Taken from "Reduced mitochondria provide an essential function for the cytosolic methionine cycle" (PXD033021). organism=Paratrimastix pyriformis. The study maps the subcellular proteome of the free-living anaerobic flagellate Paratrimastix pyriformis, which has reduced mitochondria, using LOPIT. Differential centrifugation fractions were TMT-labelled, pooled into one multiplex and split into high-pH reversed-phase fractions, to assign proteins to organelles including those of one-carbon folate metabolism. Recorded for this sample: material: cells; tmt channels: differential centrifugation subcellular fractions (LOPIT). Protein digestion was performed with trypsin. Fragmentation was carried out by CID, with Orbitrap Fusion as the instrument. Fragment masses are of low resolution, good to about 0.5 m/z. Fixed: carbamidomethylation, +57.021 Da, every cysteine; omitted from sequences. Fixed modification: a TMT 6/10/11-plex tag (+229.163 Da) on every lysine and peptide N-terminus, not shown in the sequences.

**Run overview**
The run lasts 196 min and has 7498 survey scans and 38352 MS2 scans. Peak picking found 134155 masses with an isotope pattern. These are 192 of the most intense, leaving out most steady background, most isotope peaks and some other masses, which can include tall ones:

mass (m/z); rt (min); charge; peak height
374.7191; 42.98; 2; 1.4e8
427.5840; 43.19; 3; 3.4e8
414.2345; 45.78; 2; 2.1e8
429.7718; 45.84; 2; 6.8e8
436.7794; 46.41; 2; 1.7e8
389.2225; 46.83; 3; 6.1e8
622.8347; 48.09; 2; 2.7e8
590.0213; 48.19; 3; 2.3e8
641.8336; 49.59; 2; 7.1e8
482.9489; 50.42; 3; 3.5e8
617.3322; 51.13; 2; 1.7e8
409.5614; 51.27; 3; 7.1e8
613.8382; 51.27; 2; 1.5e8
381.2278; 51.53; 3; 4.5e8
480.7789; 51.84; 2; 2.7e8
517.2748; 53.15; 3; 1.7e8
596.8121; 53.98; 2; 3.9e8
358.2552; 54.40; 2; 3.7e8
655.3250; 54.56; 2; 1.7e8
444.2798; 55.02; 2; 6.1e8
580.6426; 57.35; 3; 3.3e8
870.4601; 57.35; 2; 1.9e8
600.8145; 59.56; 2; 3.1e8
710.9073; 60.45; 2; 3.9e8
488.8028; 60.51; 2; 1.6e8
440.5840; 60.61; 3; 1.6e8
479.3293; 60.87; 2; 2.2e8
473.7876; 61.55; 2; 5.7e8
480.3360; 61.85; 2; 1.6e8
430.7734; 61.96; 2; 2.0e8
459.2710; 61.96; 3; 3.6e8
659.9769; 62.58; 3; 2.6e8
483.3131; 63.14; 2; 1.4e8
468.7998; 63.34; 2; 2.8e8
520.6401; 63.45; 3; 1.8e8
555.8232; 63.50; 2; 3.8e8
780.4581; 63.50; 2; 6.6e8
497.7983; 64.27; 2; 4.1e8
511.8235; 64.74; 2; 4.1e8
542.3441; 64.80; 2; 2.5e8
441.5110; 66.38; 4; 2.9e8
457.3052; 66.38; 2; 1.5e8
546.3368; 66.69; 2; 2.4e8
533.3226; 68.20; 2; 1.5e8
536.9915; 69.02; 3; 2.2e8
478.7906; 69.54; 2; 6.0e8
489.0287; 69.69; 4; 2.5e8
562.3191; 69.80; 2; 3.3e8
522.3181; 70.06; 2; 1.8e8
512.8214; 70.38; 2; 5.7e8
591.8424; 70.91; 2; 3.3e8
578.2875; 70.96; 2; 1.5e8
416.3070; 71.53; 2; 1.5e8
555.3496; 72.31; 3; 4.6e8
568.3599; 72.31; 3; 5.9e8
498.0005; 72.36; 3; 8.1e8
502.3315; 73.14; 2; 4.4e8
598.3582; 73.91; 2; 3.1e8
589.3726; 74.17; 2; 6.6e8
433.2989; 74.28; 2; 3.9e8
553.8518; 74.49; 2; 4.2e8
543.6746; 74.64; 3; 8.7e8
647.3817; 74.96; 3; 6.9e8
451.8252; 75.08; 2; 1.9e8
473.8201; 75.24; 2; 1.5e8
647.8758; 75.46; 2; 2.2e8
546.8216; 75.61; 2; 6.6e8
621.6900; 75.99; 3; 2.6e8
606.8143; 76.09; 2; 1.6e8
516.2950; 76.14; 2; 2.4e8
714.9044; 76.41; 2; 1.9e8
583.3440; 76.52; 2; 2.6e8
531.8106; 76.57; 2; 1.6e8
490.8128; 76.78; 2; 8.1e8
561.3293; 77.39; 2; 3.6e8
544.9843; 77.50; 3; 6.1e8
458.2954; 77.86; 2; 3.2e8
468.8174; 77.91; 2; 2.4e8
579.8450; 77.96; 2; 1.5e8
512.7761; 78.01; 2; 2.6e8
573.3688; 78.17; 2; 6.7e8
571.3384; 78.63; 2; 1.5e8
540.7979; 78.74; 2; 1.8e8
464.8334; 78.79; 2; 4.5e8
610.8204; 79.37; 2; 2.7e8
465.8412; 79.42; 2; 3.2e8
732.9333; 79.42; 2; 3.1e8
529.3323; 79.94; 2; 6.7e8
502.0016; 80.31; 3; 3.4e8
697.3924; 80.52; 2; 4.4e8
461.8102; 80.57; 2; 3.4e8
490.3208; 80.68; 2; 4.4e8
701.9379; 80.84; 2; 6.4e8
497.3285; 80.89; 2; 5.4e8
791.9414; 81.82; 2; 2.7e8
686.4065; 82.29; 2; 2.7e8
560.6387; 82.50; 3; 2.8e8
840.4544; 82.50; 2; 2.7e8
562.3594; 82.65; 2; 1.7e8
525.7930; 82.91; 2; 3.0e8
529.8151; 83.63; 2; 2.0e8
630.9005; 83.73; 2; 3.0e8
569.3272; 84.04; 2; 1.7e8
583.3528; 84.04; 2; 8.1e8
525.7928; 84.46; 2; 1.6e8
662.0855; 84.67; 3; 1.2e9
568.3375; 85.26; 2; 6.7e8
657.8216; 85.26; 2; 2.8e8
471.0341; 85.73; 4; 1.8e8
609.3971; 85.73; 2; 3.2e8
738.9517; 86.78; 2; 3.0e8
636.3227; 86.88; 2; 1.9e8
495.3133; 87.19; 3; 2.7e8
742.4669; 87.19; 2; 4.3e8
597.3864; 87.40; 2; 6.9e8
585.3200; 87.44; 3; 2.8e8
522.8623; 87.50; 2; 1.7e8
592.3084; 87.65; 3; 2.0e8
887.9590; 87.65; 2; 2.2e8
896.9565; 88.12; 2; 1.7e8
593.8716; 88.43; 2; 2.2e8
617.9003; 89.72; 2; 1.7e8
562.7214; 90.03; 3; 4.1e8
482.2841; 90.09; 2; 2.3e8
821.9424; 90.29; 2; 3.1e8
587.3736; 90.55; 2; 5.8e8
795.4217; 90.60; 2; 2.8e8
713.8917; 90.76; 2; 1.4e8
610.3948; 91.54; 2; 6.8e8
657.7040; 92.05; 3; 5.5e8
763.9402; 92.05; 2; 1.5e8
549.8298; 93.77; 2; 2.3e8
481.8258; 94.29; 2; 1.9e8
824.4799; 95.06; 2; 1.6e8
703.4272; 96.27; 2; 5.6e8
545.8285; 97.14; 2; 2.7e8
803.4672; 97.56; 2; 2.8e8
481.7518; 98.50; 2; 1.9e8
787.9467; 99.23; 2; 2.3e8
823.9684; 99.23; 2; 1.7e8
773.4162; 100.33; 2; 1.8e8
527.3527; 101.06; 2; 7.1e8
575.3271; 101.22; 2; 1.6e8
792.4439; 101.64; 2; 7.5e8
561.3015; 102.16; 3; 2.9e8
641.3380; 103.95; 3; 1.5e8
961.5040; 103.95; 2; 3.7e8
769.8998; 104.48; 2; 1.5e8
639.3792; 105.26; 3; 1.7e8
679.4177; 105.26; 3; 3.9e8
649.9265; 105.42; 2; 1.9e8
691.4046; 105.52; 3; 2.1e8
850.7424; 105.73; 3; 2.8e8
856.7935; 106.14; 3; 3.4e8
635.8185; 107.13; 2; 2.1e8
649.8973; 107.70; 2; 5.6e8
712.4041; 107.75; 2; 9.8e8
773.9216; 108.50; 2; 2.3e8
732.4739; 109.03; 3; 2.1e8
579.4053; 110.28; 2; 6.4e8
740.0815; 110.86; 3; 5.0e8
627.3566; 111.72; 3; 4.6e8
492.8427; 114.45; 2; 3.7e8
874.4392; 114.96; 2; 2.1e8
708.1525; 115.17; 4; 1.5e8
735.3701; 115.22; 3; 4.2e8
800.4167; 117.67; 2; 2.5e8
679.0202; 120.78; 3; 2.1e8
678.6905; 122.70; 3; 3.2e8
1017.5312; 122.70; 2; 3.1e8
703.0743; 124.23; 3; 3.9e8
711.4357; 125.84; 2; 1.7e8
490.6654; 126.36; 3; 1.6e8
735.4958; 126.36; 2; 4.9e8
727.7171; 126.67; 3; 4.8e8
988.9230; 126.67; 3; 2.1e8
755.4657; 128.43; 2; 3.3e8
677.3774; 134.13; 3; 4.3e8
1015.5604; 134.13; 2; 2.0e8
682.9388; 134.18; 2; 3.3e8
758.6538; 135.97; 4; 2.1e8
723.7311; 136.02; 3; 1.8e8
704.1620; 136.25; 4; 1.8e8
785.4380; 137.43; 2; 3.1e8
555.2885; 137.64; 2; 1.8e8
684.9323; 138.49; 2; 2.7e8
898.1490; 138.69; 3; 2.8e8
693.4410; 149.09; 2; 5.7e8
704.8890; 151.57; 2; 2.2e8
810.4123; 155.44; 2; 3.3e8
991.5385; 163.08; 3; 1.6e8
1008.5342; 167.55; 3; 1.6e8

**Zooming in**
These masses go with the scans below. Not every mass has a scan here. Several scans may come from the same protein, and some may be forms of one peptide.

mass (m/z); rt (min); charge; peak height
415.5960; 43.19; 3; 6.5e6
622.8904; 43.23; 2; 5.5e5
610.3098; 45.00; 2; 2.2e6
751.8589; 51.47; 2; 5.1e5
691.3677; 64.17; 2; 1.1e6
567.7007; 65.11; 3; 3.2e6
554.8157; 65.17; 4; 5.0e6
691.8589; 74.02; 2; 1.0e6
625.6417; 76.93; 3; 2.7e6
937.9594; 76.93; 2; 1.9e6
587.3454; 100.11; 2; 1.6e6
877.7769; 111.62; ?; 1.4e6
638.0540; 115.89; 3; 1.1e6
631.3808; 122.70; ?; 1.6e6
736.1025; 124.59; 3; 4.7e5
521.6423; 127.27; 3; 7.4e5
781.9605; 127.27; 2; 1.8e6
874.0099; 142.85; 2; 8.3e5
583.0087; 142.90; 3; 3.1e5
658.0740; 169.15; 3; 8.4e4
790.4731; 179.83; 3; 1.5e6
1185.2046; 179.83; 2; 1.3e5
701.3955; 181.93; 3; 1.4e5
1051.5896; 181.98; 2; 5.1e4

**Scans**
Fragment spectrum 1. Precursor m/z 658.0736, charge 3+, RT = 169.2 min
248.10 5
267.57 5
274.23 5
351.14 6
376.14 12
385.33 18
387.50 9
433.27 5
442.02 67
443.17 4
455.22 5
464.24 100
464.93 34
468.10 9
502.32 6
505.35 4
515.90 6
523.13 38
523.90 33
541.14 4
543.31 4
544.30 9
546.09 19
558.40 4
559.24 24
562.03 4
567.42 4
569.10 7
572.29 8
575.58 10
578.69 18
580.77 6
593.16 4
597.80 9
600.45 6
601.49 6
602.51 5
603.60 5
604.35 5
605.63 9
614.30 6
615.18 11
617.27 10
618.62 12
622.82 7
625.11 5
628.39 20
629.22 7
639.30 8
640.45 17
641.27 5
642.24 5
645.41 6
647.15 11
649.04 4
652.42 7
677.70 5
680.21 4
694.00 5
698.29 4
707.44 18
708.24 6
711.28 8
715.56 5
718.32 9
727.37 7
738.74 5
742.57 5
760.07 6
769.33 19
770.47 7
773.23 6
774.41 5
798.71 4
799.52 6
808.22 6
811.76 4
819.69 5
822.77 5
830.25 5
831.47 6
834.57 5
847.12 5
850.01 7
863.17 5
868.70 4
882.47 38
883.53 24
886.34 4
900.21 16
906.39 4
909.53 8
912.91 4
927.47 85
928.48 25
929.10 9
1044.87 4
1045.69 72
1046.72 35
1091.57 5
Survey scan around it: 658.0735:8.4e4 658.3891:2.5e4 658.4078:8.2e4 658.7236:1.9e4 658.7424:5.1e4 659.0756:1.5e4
Proposed peptide: VITILLYPGITGDLVR
Chance of being right: 99%
Protein: asparaginase (PAPYR_932, A0ABQ8UUV0)
Peak assignments:
274.23: y2
385.33: b5^2
442.02: b2 or b6^2
464.24: y9^2
502.32: y4
543.31: b3
546.09: y10^2
559.24: y5
572.29: b8^2
628.39: a4
707.44: b11^2
769.33: b5
770.47: b5 isotope
882.47: b6
883.53: b6 isotope
927.47: y9
928.48: y9 isotope
1045.69: b7
1046.72: b7 isotope

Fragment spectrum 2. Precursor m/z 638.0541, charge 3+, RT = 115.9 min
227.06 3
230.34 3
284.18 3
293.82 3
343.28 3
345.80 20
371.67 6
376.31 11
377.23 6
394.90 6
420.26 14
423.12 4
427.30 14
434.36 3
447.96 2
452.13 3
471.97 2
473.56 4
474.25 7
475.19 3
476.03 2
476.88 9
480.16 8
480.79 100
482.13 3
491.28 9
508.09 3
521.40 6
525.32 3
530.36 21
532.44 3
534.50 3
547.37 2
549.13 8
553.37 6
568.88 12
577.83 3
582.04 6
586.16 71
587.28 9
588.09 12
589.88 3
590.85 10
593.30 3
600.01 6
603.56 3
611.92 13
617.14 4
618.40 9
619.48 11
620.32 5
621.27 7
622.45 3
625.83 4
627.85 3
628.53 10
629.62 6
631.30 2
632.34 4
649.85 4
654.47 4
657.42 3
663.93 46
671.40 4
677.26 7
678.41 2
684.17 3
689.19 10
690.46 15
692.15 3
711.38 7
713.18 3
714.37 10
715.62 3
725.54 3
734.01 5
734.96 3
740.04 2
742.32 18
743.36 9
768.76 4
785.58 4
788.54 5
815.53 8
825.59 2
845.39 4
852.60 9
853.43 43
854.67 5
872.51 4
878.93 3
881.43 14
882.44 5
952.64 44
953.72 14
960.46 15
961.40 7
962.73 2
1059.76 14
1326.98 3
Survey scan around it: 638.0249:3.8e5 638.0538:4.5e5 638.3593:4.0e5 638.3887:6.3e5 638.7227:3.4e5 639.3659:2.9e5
Proposed peptide: LPLHYPFTGAPLK
Chance of being right: 99%
Protein: Phthiocerol synthesis polyketide synthase type I PpsE (PAPYR_3712, A0ABQ8ULC0)
Peak assignments:
343.28: b1
345.80: b4^2
376.31: y1
427.30: b5^2
525.32: a3
530.36: y8^2
549.13: b7^2
553.37: b3
586.16: y3
587.28: y3 isotope
590.85: b8-18^2
600.01: b8^2
611.92: y9^2
619.48: b9-18^2
628.53: b9^2
657.42: y4
663.93: b10^2
690.46: b4
714.37: y5
785.58: y12^2
815.53: y6
853.43: b5
1059.76: y8

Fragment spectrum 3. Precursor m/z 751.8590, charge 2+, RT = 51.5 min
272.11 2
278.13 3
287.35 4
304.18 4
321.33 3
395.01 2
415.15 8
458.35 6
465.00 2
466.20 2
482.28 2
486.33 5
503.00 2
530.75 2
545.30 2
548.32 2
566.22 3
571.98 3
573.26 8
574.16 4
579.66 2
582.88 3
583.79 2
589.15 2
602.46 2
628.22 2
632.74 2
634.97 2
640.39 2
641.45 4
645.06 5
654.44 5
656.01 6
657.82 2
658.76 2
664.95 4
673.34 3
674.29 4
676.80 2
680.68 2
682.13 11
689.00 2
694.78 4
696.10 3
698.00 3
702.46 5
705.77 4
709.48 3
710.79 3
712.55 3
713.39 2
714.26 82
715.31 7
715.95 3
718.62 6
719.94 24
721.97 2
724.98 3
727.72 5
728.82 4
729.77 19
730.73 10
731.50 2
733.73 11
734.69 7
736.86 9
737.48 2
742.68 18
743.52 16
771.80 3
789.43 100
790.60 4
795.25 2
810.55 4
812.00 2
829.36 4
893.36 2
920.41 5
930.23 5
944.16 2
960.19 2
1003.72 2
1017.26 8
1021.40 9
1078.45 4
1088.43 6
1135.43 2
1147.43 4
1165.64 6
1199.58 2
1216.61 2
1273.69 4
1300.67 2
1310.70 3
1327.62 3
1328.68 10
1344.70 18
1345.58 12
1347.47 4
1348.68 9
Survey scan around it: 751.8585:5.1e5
Proposed peptide: GQASTDMTGSYR
Chance of being right: 99%
Protein: Dolichol-phosphate mannosyltransferase subunit 1 (PAPYR_4204, A0ABQ8UKS7)
Peak assignments:
415.15: b2
482.28: y4
486.33: b3
566.22: y5-17
573.26: b4
574.16: b4 isotope
674.29: b5
714.26: y6
715.31: y6 isotope
742.68: parent-18^2
789.43: b6
790.60: b6 isotope
829.36: y7
920.41: b7
1017.26: y9
1021.40: b8
1078.45: b9
1088.43: y10
1147.43: b10-18
1328.68: b11

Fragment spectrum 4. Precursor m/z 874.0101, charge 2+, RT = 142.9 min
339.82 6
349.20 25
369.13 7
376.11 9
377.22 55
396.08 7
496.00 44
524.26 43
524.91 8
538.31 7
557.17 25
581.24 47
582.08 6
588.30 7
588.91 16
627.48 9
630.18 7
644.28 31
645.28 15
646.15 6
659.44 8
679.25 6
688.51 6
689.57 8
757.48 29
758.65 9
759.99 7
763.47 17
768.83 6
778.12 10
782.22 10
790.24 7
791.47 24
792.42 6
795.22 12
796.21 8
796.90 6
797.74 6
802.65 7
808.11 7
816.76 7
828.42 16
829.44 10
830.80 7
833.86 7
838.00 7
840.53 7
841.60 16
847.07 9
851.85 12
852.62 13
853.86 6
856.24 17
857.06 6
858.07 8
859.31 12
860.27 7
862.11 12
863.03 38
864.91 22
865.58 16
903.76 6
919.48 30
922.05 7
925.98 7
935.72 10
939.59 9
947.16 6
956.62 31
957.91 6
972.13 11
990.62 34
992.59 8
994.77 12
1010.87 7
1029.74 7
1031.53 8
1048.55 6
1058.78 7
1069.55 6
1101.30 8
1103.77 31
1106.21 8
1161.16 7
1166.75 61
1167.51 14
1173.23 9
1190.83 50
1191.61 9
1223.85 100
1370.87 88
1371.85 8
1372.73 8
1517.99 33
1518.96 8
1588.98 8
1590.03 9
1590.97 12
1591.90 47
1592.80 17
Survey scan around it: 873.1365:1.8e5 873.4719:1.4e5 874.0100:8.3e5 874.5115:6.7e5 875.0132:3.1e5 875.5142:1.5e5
Proposed peptide: FFGPIQALSPTALR
Chance of being right: 99%
Protein: Phthiocerol synthesis polyketide synthase type I PpsE (PAPYR_3712, A0ABQ8ULC0)
Peak assignments:
349.20: a1
377.22: b1
524.26: b2
557.17: y5
581.24: b3
582.08: b3 isotope
627.48: y6-17
644.28: y6
645.28: y6 isotope
757.48: y7
758.65: y7 isotope
763.47: a5
791.47: b5
792.42: b5 isotope
828.42: y8
829.44: y8 isotope
864.91: parent-18^2
919.48: b6
939.59: y9-17
956.62: y9
990.62: b7
1069.55: y10
1103.77: b8
1166.75: y11
1190.83: b9
1223.85: y12
1370.87: y13

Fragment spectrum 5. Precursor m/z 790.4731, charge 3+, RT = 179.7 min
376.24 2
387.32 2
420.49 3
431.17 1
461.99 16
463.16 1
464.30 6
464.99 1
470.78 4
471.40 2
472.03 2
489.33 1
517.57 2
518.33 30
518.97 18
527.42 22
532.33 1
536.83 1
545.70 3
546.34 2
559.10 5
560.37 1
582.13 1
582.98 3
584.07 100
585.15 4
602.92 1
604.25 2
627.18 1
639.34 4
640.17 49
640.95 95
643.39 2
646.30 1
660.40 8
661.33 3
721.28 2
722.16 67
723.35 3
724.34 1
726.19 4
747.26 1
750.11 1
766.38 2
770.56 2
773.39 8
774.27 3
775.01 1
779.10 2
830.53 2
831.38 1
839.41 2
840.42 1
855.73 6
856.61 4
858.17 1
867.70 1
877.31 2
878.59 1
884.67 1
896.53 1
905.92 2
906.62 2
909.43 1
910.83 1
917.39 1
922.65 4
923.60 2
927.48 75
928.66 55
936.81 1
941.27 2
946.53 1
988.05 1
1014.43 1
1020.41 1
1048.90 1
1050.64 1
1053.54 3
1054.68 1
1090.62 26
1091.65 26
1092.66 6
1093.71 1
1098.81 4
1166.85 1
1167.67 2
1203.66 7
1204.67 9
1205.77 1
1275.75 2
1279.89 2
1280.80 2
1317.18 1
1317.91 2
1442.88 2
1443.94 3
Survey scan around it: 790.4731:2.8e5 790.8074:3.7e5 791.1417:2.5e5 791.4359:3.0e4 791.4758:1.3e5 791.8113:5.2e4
Compared with scan 1, this peptide measures about 397.20 Da heavier. The peaks in common include scan 1's y5, y9, y9^2 and y10^2. Shifted by that mass, divided by the ion's charge: that scan's b5^2 to 584.07 (b9^2 here), b7 to 1442.88 (b11 here), b8^2 to 770.56 (b12^2 here), b11^2 to 905.92 (b15^2 here).
Proposed peptide: VSPNVITILLYPGITGDLVR
Chance of being right: 99%
Protein: asparaginase (PAPYR_932, A0ABQ8UUV0)
Peak assignments:
461.99: b7-18^2
464.30: y9^2
527.42: b8^2
545.70: y10^2
559.10: y5
584.07: b9^2
640.17: b10^2
660.40: y6
661.33: y6 isotope
722.16: b11^2
770.56: b12^2
773.39: y7
774.27: y7 isotope
830.53: y8
831.38: y8 isotope
839.41: b6
840.42: b6 isotope
855.73: b14^2
905.92: b15^2
922.65: b7-18
923.60: b7-18 isotope
927.48: y9
928.66: y9 isotope
1053.54: b8
1054.68: b8 isotope
1090.62: y10
1203.66: y11
1442.88: b11

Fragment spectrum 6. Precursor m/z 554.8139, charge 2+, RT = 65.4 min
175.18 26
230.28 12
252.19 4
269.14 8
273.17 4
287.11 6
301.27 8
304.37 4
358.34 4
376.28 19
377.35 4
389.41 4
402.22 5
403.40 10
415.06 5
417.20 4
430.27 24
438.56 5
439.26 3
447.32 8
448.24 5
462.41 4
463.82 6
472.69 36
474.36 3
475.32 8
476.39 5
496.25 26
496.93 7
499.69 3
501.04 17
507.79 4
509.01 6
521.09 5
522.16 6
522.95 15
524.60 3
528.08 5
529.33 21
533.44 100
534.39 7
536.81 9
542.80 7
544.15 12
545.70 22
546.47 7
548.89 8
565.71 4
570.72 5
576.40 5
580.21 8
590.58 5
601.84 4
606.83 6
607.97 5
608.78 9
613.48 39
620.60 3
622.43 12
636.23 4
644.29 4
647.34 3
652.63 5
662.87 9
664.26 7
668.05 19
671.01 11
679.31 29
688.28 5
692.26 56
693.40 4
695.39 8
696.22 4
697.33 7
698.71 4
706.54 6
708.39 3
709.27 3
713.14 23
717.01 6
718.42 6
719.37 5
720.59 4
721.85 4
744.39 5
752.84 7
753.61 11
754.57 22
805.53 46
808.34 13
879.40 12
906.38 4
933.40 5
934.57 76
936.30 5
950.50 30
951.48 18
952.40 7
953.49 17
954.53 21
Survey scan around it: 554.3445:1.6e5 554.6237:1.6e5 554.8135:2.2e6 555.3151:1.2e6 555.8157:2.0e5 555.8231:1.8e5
Proposed peptide: AEVYIER
Chance of being right: 99%
Protein: alpha-1,6-mannosyl-glycoprotein 6-beta-N-acetylglucosaminyltransferase (PAPYR_1100, A0ABQ8UUD4)
Peak assignments:
175.18: y1
273.17: a1
287.11: y2-17
301.27: b1
402.22: a2
417.20: y3
430.27: b2
529.33: b3
545.70: parent-18^2
580.21: y4
679.31: y5
692.26: b4
693.40: b4 isotope
805.53: b5
808.34: y6
934.57: b6

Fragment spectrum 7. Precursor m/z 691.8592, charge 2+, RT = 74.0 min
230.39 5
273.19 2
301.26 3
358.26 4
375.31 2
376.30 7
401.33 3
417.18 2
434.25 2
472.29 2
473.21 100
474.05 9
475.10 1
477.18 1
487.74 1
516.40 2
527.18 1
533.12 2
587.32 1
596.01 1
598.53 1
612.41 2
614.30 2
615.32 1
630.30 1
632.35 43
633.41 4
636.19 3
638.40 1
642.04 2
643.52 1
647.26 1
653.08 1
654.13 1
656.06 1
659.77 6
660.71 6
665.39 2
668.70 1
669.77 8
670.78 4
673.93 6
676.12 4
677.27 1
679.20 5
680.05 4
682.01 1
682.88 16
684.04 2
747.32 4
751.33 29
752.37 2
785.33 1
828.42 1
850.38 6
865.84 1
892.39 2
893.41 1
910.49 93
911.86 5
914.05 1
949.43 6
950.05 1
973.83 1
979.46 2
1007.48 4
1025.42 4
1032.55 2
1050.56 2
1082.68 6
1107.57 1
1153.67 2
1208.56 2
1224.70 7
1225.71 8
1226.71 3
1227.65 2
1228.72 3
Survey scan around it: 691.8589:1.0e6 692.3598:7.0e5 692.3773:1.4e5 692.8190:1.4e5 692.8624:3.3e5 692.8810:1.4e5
Proposed peptide: AGN(deam)YDVVTGTR
Chance of being right: 99%
Protein: Dolichol-phosphate mannosyltransferase subunit 1 (PAPYR_4204, A0ABQ8UKS7)
Peak assignments:
301.26: b1
358.26: b2
417.18: y4-17
473.21: b3
474.05: b3 isotope
632.35: y6
633.41: y6 isotope
636.19: b4
682.88: parent-18^2
747.32: y7
751.33: b5
752.37: b5 isotope
850.38: b6
910.49: y8
949.43: b7
1007.48: y9-18
1025.42: y9
1032.55: b8-18
1208.56: b10

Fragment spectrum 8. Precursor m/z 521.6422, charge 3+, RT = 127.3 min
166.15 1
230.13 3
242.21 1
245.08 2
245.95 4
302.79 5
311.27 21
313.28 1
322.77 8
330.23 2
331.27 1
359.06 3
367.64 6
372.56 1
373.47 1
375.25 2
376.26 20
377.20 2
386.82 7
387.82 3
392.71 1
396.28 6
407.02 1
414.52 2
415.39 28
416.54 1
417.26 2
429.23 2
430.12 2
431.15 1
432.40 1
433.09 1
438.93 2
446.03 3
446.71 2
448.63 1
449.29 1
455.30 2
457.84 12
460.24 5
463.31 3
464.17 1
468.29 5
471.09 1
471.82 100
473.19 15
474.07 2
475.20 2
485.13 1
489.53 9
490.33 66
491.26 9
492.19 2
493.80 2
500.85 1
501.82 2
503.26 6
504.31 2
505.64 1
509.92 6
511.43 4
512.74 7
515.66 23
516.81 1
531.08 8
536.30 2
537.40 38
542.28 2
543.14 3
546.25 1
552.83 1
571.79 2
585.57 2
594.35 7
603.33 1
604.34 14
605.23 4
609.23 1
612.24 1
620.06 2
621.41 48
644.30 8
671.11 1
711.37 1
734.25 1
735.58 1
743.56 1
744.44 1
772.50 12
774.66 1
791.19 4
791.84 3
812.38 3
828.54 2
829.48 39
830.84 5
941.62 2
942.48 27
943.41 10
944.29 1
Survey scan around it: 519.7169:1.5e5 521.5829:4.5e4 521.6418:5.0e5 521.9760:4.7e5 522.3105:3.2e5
Proposed peptide: PGFLQGLMNK
Chance of being right: 99%
Protein: asparaginase (PAPYR_932, A0ABQ8UUV0)
Peak assignments:
311.27: y3^2
376.26: y1
377.20: y1 isotope
386.82: b5^2
396.28: y5^2
415.39: b6^2
460.24: y6^2
471.82: b7^2
473.19: y2-17
474.07: y2-17 isotope
490.33: y2
491.26: y2 isotope
503.26: a3
515.66: parent-18^3
531.08: b3
537.40: b8^2
594.35: b9^2
604.34: y3-17
605.23: y3-17 isotope
621.41: y3
644.30: b4
772.50: b5
829.48: b6
942.48: b7
943.41: b7 isotope

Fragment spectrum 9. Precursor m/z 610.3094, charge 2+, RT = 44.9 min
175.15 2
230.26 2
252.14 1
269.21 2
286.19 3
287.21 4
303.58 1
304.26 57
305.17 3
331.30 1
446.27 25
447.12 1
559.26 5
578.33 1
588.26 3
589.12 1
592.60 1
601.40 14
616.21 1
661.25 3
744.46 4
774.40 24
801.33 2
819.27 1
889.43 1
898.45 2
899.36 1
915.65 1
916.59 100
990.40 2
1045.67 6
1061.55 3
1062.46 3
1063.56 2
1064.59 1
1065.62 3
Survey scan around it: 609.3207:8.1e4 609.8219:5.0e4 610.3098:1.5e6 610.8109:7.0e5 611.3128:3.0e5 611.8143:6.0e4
Proposed peptide: TDLGQGDER
Chance of being right: 99%
Protein: asparaginase (PAPYR_932, A0ABQ8UUV0)
Peak assignments:
175.15: y1
286.19: y2-18
287.21: y2-17
304.26: y2
446.27: b2
447.12: b2 isotope
559.26: b3
588.26: a4
601.40: parent-18^2
661.25: y6
744.46: b5
774.40: y7
916.59: b7
1045.67: b8

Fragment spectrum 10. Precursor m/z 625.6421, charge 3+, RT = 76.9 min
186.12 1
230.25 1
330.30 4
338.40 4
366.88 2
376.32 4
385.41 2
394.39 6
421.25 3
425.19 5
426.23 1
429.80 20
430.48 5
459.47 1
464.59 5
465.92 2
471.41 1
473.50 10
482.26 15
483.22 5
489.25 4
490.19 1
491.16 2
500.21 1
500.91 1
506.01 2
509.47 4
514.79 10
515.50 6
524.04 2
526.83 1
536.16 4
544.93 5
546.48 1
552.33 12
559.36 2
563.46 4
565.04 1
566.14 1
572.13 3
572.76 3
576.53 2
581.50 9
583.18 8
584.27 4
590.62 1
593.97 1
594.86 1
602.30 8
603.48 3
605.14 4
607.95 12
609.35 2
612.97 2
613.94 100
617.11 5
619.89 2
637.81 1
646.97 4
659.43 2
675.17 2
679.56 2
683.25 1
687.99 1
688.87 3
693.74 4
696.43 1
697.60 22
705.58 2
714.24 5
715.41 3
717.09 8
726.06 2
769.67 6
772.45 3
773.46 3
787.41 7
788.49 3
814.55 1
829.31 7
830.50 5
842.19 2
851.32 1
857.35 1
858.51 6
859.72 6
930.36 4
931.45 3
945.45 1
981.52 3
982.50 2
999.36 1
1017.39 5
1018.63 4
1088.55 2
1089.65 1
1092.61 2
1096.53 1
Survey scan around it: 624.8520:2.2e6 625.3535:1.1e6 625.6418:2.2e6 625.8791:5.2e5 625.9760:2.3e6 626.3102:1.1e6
Against scan 3, this peptide measures about 372.20 Da heavier. Recurring here: scan 3's y4, y6, y7, y9 and y10. Moved by the same mass: scan 3's b2 to 787.41 (b6 here), b3 to 858.51 (b7 here).
Proposed peptide: SATLGQASTDMTGSYR
Chance of being right: 99%
Protein: Dolichol-phosphate mannosyltransferase subunit 1 (PAPYR_4204, A0ABQ8UKS7)
Peak assignments:
425.19: y3
426.23: y3 isotope
429.80: b7^2
473.50: b8^2
482.26: y4
483.22: y4 isotope
489.25: b3
490.19: b3 isotope
514.79: b9-18^2
581.50: b10^2
583.18: y5
602.30: b4
603.48: b4 isotope
659.43: b5
693.74: y13^2
697.60: b12^2
714.24: y6
715.41: y6 isotope
717.09: b13-18^2
787.41: b6
788.49: b6 isotope
829.31: y7
858.51: b7
930.36: y8
931.45: y8 isotope
1017.39: y9
1088.55: y10
1089.65: y10 isotope

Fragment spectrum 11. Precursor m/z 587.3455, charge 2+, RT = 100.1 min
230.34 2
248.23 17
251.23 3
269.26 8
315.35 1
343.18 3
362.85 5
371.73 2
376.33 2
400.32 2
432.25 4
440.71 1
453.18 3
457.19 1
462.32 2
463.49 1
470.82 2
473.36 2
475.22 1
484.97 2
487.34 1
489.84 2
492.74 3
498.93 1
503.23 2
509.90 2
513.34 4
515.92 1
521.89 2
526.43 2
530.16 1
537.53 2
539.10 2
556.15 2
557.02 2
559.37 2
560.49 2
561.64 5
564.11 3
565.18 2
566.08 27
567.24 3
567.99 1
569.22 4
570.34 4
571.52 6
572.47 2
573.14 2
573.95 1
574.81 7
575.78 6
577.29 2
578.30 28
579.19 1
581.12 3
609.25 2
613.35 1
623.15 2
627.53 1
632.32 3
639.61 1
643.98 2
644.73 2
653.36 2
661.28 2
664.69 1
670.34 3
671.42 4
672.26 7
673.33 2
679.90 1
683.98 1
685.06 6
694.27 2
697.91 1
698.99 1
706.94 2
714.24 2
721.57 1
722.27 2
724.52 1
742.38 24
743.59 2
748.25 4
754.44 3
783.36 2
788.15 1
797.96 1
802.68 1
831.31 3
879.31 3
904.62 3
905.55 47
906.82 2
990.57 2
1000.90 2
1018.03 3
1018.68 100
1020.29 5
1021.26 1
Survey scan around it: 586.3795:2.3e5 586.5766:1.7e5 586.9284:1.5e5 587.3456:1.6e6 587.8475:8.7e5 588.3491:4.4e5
Proposed peptide: LGLGTAYIH
Chance of being right: 99%
Protein: Dolichol-phosphate mannosyltransferase subunit 1 (PAPYR_4204, A0ABQ8UKS7)
Peak assignments:
251.23: y2-18
269.26: y2
343.18: b1
432.25: y3
513.34: b3
570.34: b4
578.30: parent-18^2
653.36: b5-18
671.42: b5
742.38: b6
905.55: b7
990.57: a8
1018.68: b8

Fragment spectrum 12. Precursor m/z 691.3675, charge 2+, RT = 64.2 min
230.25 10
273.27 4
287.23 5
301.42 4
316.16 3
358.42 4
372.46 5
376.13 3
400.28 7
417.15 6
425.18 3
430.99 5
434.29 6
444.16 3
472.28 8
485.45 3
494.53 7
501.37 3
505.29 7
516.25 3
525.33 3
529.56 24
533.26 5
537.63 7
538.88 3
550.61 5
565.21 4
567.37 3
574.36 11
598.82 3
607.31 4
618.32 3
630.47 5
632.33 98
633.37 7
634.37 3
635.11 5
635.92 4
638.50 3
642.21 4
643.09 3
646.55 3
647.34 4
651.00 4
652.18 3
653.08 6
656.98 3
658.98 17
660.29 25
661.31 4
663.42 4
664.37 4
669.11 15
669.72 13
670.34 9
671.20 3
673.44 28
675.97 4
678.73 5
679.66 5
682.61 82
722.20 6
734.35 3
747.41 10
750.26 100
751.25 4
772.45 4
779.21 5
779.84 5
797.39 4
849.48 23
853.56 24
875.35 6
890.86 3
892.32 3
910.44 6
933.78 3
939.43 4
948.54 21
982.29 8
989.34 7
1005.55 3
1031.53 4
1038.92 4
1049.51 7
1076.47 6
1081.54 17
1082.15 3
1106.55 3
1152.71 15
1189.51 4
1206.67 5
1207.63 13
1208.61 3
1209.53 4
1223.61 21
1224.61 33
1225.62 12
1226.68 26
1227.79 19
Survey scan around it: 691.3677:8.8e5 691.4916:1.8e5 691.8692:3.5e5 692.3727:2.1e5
Relative to scan 7, the neutral mass is about 0.98 Da lighter. Recurring here: scan 7's y6, y7 and y8.
Proposed peptide: AGNYDVVTGTR
Chance of being right: 99%
Protein: Dolichol-phosphate mannosyltransferase subunit 1 (PAPYR_4204, A0ABQ8UKS7)
Peak assignments:
273.27: a1
316.16: y3-17
434.29: y4
472.28: b3
516.25: y5-17
533.26: y5
607.31: a4
618.32: b4-17
632.33: y6
633.37: y6 isotope
682.61: parent-18^2
747.41: y7
750.26: b5
751.25: b5 isotope
849.48: b6
910.44: y8
948.54: b7
1031.53: b8-18
1049.51: b8
1081.54: y10
1106.55: b9
1207.63: b10
1208.61: b10 isotope

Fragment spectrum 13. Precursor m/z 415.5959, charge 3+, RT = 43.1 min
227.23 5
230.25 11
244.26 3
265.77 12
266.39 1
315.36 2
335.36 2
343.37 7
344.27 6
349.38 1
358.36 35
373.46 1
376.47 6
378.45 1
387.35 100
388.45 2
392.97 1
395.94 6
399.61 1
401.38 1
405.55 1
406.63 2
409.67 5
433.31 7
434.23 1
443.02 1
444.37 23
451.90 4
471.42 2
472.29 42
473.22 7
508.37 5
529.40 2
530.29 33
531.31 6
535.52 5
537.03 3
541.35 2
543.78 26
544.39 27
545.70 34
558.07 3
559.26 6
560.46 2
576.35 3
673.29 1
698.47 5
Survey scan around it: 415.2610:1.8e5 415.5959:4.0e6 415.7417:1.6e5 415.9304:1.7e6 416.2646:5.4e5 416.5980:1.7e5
Proposed peptide: IESRPGK
Chance of being right: 99%
Protein: Dolichol-phosphate mannosyltransferase subunit 1 (PAPYR_4204, A0ABQ8UKS7)
Peak assignments:
265.77: y3^2
315.36: a1
343.37: b1
358.36: b4^2 or y1-18
376.47: y1
387.35: y5^2
433.31: y2
434.23: y2 isotope
444.37: a2
451.90: y6^2
472.29: b2
473.22: b2 isotope
530.29: y3
559.26: b3
560.46: b3 isotope

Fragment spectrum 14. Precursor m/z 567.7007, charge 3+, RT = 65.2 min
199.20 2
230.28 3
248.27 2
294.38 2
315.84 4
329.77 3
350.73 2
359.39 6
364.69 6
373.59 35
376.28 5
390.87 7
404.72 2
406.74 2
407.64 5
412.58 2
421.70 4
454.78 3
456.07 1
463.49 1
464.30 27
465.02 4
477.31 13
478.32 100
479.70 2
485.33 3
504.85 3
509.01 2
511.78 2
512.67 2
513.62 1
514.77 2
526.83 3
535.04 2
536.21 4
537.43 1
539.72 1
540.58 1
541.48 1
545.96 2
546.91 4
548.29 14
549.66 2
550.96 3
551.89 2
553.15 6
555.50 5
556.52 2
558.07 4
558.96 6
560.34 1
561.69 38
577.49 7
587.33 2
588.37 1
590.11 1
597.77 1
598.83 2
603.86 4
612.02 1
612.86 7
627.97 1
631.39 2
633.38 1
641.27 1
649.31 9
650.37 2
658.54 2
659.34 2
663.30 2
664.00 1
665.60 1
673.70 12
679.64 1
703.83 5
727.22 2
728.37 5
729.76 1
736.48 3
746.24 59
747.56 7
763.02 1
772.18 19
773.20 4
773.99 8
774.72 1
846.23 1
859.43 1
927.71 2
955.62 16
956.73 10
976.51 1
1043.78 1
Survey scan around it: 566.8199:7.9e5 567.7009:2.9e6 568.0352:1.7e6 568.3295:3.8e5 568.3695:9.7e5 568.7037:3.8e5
Proposed peptide: KASPLPTATK
Chance of being right: 99%
Protein: Dolichol-phosphate mannosyltransferase subunit 1 (PAPYR_4204, A0ABQ8UKS7)
Peak assignments:
373.59: y5^2 or b3^2
376.28: y1
477.31: y2
478.32: b5^2
526.83: b6^2
548.29: y3
558.07: y9^2
561.69: parent-18^3
577.49: b7^2
612.86: b8^2
649.31: y4
650.37: y4 isotope
746.24: y5
955.62: b5

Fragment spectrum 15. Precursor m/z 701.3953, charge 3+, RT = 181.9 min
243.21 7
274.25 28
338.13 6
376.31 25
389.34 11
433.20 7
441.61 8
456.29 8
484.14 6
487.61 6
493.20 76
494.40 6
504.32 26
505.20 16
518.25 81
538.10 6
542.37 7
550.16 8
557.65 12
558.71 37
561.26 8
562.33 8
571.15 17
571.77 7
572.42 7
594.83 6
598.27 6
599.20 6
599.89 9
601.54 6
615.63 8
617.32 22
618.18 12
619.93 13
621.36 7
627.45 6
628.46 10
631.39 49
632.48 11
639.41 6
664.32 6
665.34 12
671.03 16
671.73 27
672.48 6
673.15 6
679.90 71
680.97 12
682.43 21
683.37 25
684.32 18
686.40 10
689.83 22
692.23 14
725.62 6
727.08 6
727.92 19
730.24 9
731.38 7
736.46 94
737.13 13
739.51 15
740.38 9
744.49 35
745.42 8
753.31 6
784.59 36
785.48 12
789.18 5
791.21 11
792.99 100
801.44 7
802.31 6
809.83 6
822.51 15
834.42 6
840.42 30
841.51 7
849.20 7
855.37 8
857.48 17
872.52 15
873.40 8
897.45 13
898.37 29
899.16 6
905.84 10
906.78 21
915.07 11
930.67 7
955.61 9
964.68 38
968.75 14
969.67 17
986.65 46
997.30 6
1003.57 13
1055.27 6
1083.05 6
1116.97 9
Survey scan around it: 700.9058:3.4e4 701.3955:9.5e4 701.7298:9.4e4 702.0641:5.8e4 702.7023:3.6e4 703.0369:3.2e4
Proposed peptide: IIDPATYLNQLIEDVR
Chance of being right: 99%
Protein: Nucleoside hydrolase (PAPYR_8496, A0ABQ8UEM3)
Peak assignments:
274.25: y2
389.34: y3
518.25: y4
558.71: b8^2
631.39: y5
632.48: y5 isotope
671.03: b10-18^2
679.90: b10^2
682.43: y11^2
736.46: b11^2
739.51: b5
740.38: b5 isotope
744.49: y6
745.42: y6 isotope
792.99: b12^2
822.51: b6-18
840.42: b6
841.51: b6 isotope
857.48: b13^2
872.52: y7
873.40: y7 isotope
915.07: b14^2
955.61: b15-18^2
964.68: b15^2
986.65: y8
1003.57: b7

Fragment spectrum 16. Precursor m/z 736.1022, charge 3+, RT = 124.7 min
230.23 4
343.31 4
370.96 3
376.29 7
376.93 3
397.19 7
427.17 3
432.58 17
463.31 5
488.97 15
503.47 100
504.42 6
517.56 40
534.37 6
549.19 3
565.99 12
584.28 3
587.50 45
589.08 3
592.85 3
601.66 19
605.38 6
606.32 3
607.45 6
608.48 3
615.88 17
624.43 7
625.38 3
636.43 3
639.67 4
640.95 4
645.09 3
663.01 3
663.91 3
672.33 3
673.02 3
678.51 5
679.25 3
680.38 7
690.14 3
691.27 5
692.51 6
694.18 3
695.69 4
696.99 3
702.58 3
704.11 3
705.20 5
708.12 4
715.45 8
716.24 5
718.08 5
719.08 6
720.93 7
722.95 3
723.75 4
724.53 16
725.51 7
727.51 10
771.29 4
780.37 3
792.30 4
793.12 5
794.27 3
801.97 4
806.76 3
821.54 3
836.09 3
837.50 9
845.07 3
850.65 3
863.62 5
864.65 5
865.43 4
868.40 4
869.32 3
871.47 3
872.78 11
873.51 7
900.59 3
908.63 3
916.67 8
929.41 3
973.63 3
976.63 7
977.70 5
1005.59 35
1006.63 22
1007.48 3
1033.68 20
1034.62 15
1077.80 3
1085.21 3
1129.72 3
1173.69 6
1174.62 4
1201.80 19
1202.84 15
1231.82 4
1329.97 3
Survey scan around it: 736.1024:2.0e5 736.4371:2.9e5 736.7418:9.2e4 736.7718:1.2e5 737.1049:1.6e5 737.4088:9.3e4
Proposed peptide: LAPLPAALGPAPPAPPAAAASR
Chance of being right: 90%
Protein: SKP1 component POZ domain-containing protein (PAPYR_4352, A0ABQ8UMU3)
Peak assignments:
343.31: b1
432.58: b7^2
488.97: b8^2
503.47: y11^2
517.56: b9^2
565.99: b10^2
587.50: y13^2
601.66: b11^2
615.88: y14^2
624.43: b4
863.62: b7
976.63: b8
977.70: b8 isotope
1005.59: y11
1006.63: y11 isotope
1033.68: b9
1034.62: b9 isotope
1173.69: y13
1174.62: y13 isotope
1201.80: b11
1202.84: b11 isotope

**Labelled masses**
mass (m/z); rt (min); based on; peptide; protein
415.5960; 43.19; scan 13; IESRPGK; Dolichol-phosphate mannosyltransferase subunit 1 (A0ABQ8UKS7)
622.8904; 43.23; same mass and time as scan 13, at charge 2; IESRPGK; Dolichol-phosphate mannosyltransferase subunit 1 (A0ABQ8UKS7)
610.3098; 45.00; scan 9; TDLGQGDER; asparaginase (A0ABQ8UUV0)
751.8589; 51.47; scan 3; GQASTDMTGSYR; Dolichol-phosphate mannosyltransferase subunit 1 (A0ABQ8UKS7)
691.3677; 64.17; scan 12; AGNYDVVTGTR; Dolichol-phosphate mannosyltransferase subunit 1 (A0ABQ8UKS7)
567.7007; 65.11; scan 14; KASPLPTATK; Dolichol-phosphate mannosyltransferase subunit 1 (A0ABQ8UKS7)
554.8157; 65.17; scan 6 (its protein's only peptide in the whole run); AEVYIER; alpha-1,6-mannosyl-glycoprotein 6-beta-N-acetylglucosaminyltransferase (A0ABQ8UUD4) (rests on one peptide)
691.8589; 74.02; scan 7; AGN(deam)YDVVTGTR; Dolichol-phosphate mannosyltransferase subunit 1 (A0ABQ8UKS7)
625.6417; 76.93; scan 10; SATLGQASTDMTGSYR; Dolichol-phosphate mannosyltransferase subunit 1 (A0ABQ8UKS7)
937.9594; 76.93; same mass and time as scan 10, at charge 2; SATLGQASTDMTGSYR; Dolichol-phosphate mannosyltransferase subunit 1 (A0ABQ8UKS7)
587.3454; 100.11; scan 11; LGLGTAYIH; Dolichol-phosphate mannosyltransferase subunit 1 (A0ABQ8UKS7)
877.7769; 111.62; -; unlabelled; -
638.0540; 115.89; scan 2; LPLHYPFTGAPLK; Phthiocerol synthesis polyketide synthase type I PpsE (A0ABQ8ULC0)
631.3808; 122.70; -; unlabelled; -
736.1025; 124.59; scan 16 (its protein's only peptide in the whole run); LAPLPAALGPAPPAPPAAAASR; SKP1 component POZ domain-containing protein (A0ABQ8UMU3) (rests on one peptide)
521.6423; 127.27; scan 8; PGFLQGLMNK; asparaginase (A0ABQ8UUV0)
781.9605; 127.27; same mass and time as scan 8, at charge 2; PGFLQGLMNK; asparaginase (A0ABQ8UUV0)
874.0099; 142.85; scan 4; FFGPIQALSPTALR; Phthiocerol synthesis polyketide synthase type I PpsE (A0ABQ8ULC0)
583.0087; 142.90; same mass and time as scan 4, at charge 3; FFGPIQALSPTALR; Phthiocerol synthesis polyketide synthase type I PpsE (A0ABQ8ULC0)
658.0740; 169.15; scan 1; VITILLYPGITGDLVR; asparaginase (A0ABQ8UUV0)
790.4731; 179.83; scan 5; VSPNVITILLYPGITGDLVR; asparaginase (A0ABQ8UUV0)
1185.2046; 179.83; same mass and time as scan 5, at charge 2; VSPNVITILLYPGITGDLVR; asparaginase (A0ABQ8UUV0)
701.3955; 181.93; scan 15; IIDPATYLNQLIEDVR; Nucleoside hydrolase (A0ABQ8UEM3)
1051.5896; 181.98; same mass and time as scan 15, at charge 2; IIDPATYLNQLIEDVR; Nucleoside hydrolase (A0ABQ8UEM3)

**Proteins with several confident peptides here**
- Scans 1, 5, 8 and 9: 4 peptides of asparaginase (PAPYR_932, A0ABQ8UUV0). These scans cover residues 59-68, 240-259 and 354-362 of its 386 residues.
- Scans 2 and 4: 2 peptides of Phthiocerol synthesis polyketide synthase type I PpsE (PAPYR_3712, A0ABQ8ULC0). These scans cover residues 1428-1440 and 1988-2001 of its 2519 residues.
- Scans 3, 7, 10, 11, 12, 13 and 14: 6 peptides of Dolichol-phosphate mannosyltransferase subunit 1 (PAPYR_4204, A0ABQ8UKS7). These scans cover residues 66-81, 114-124, 150-165 and 240-249 of its 251 residues.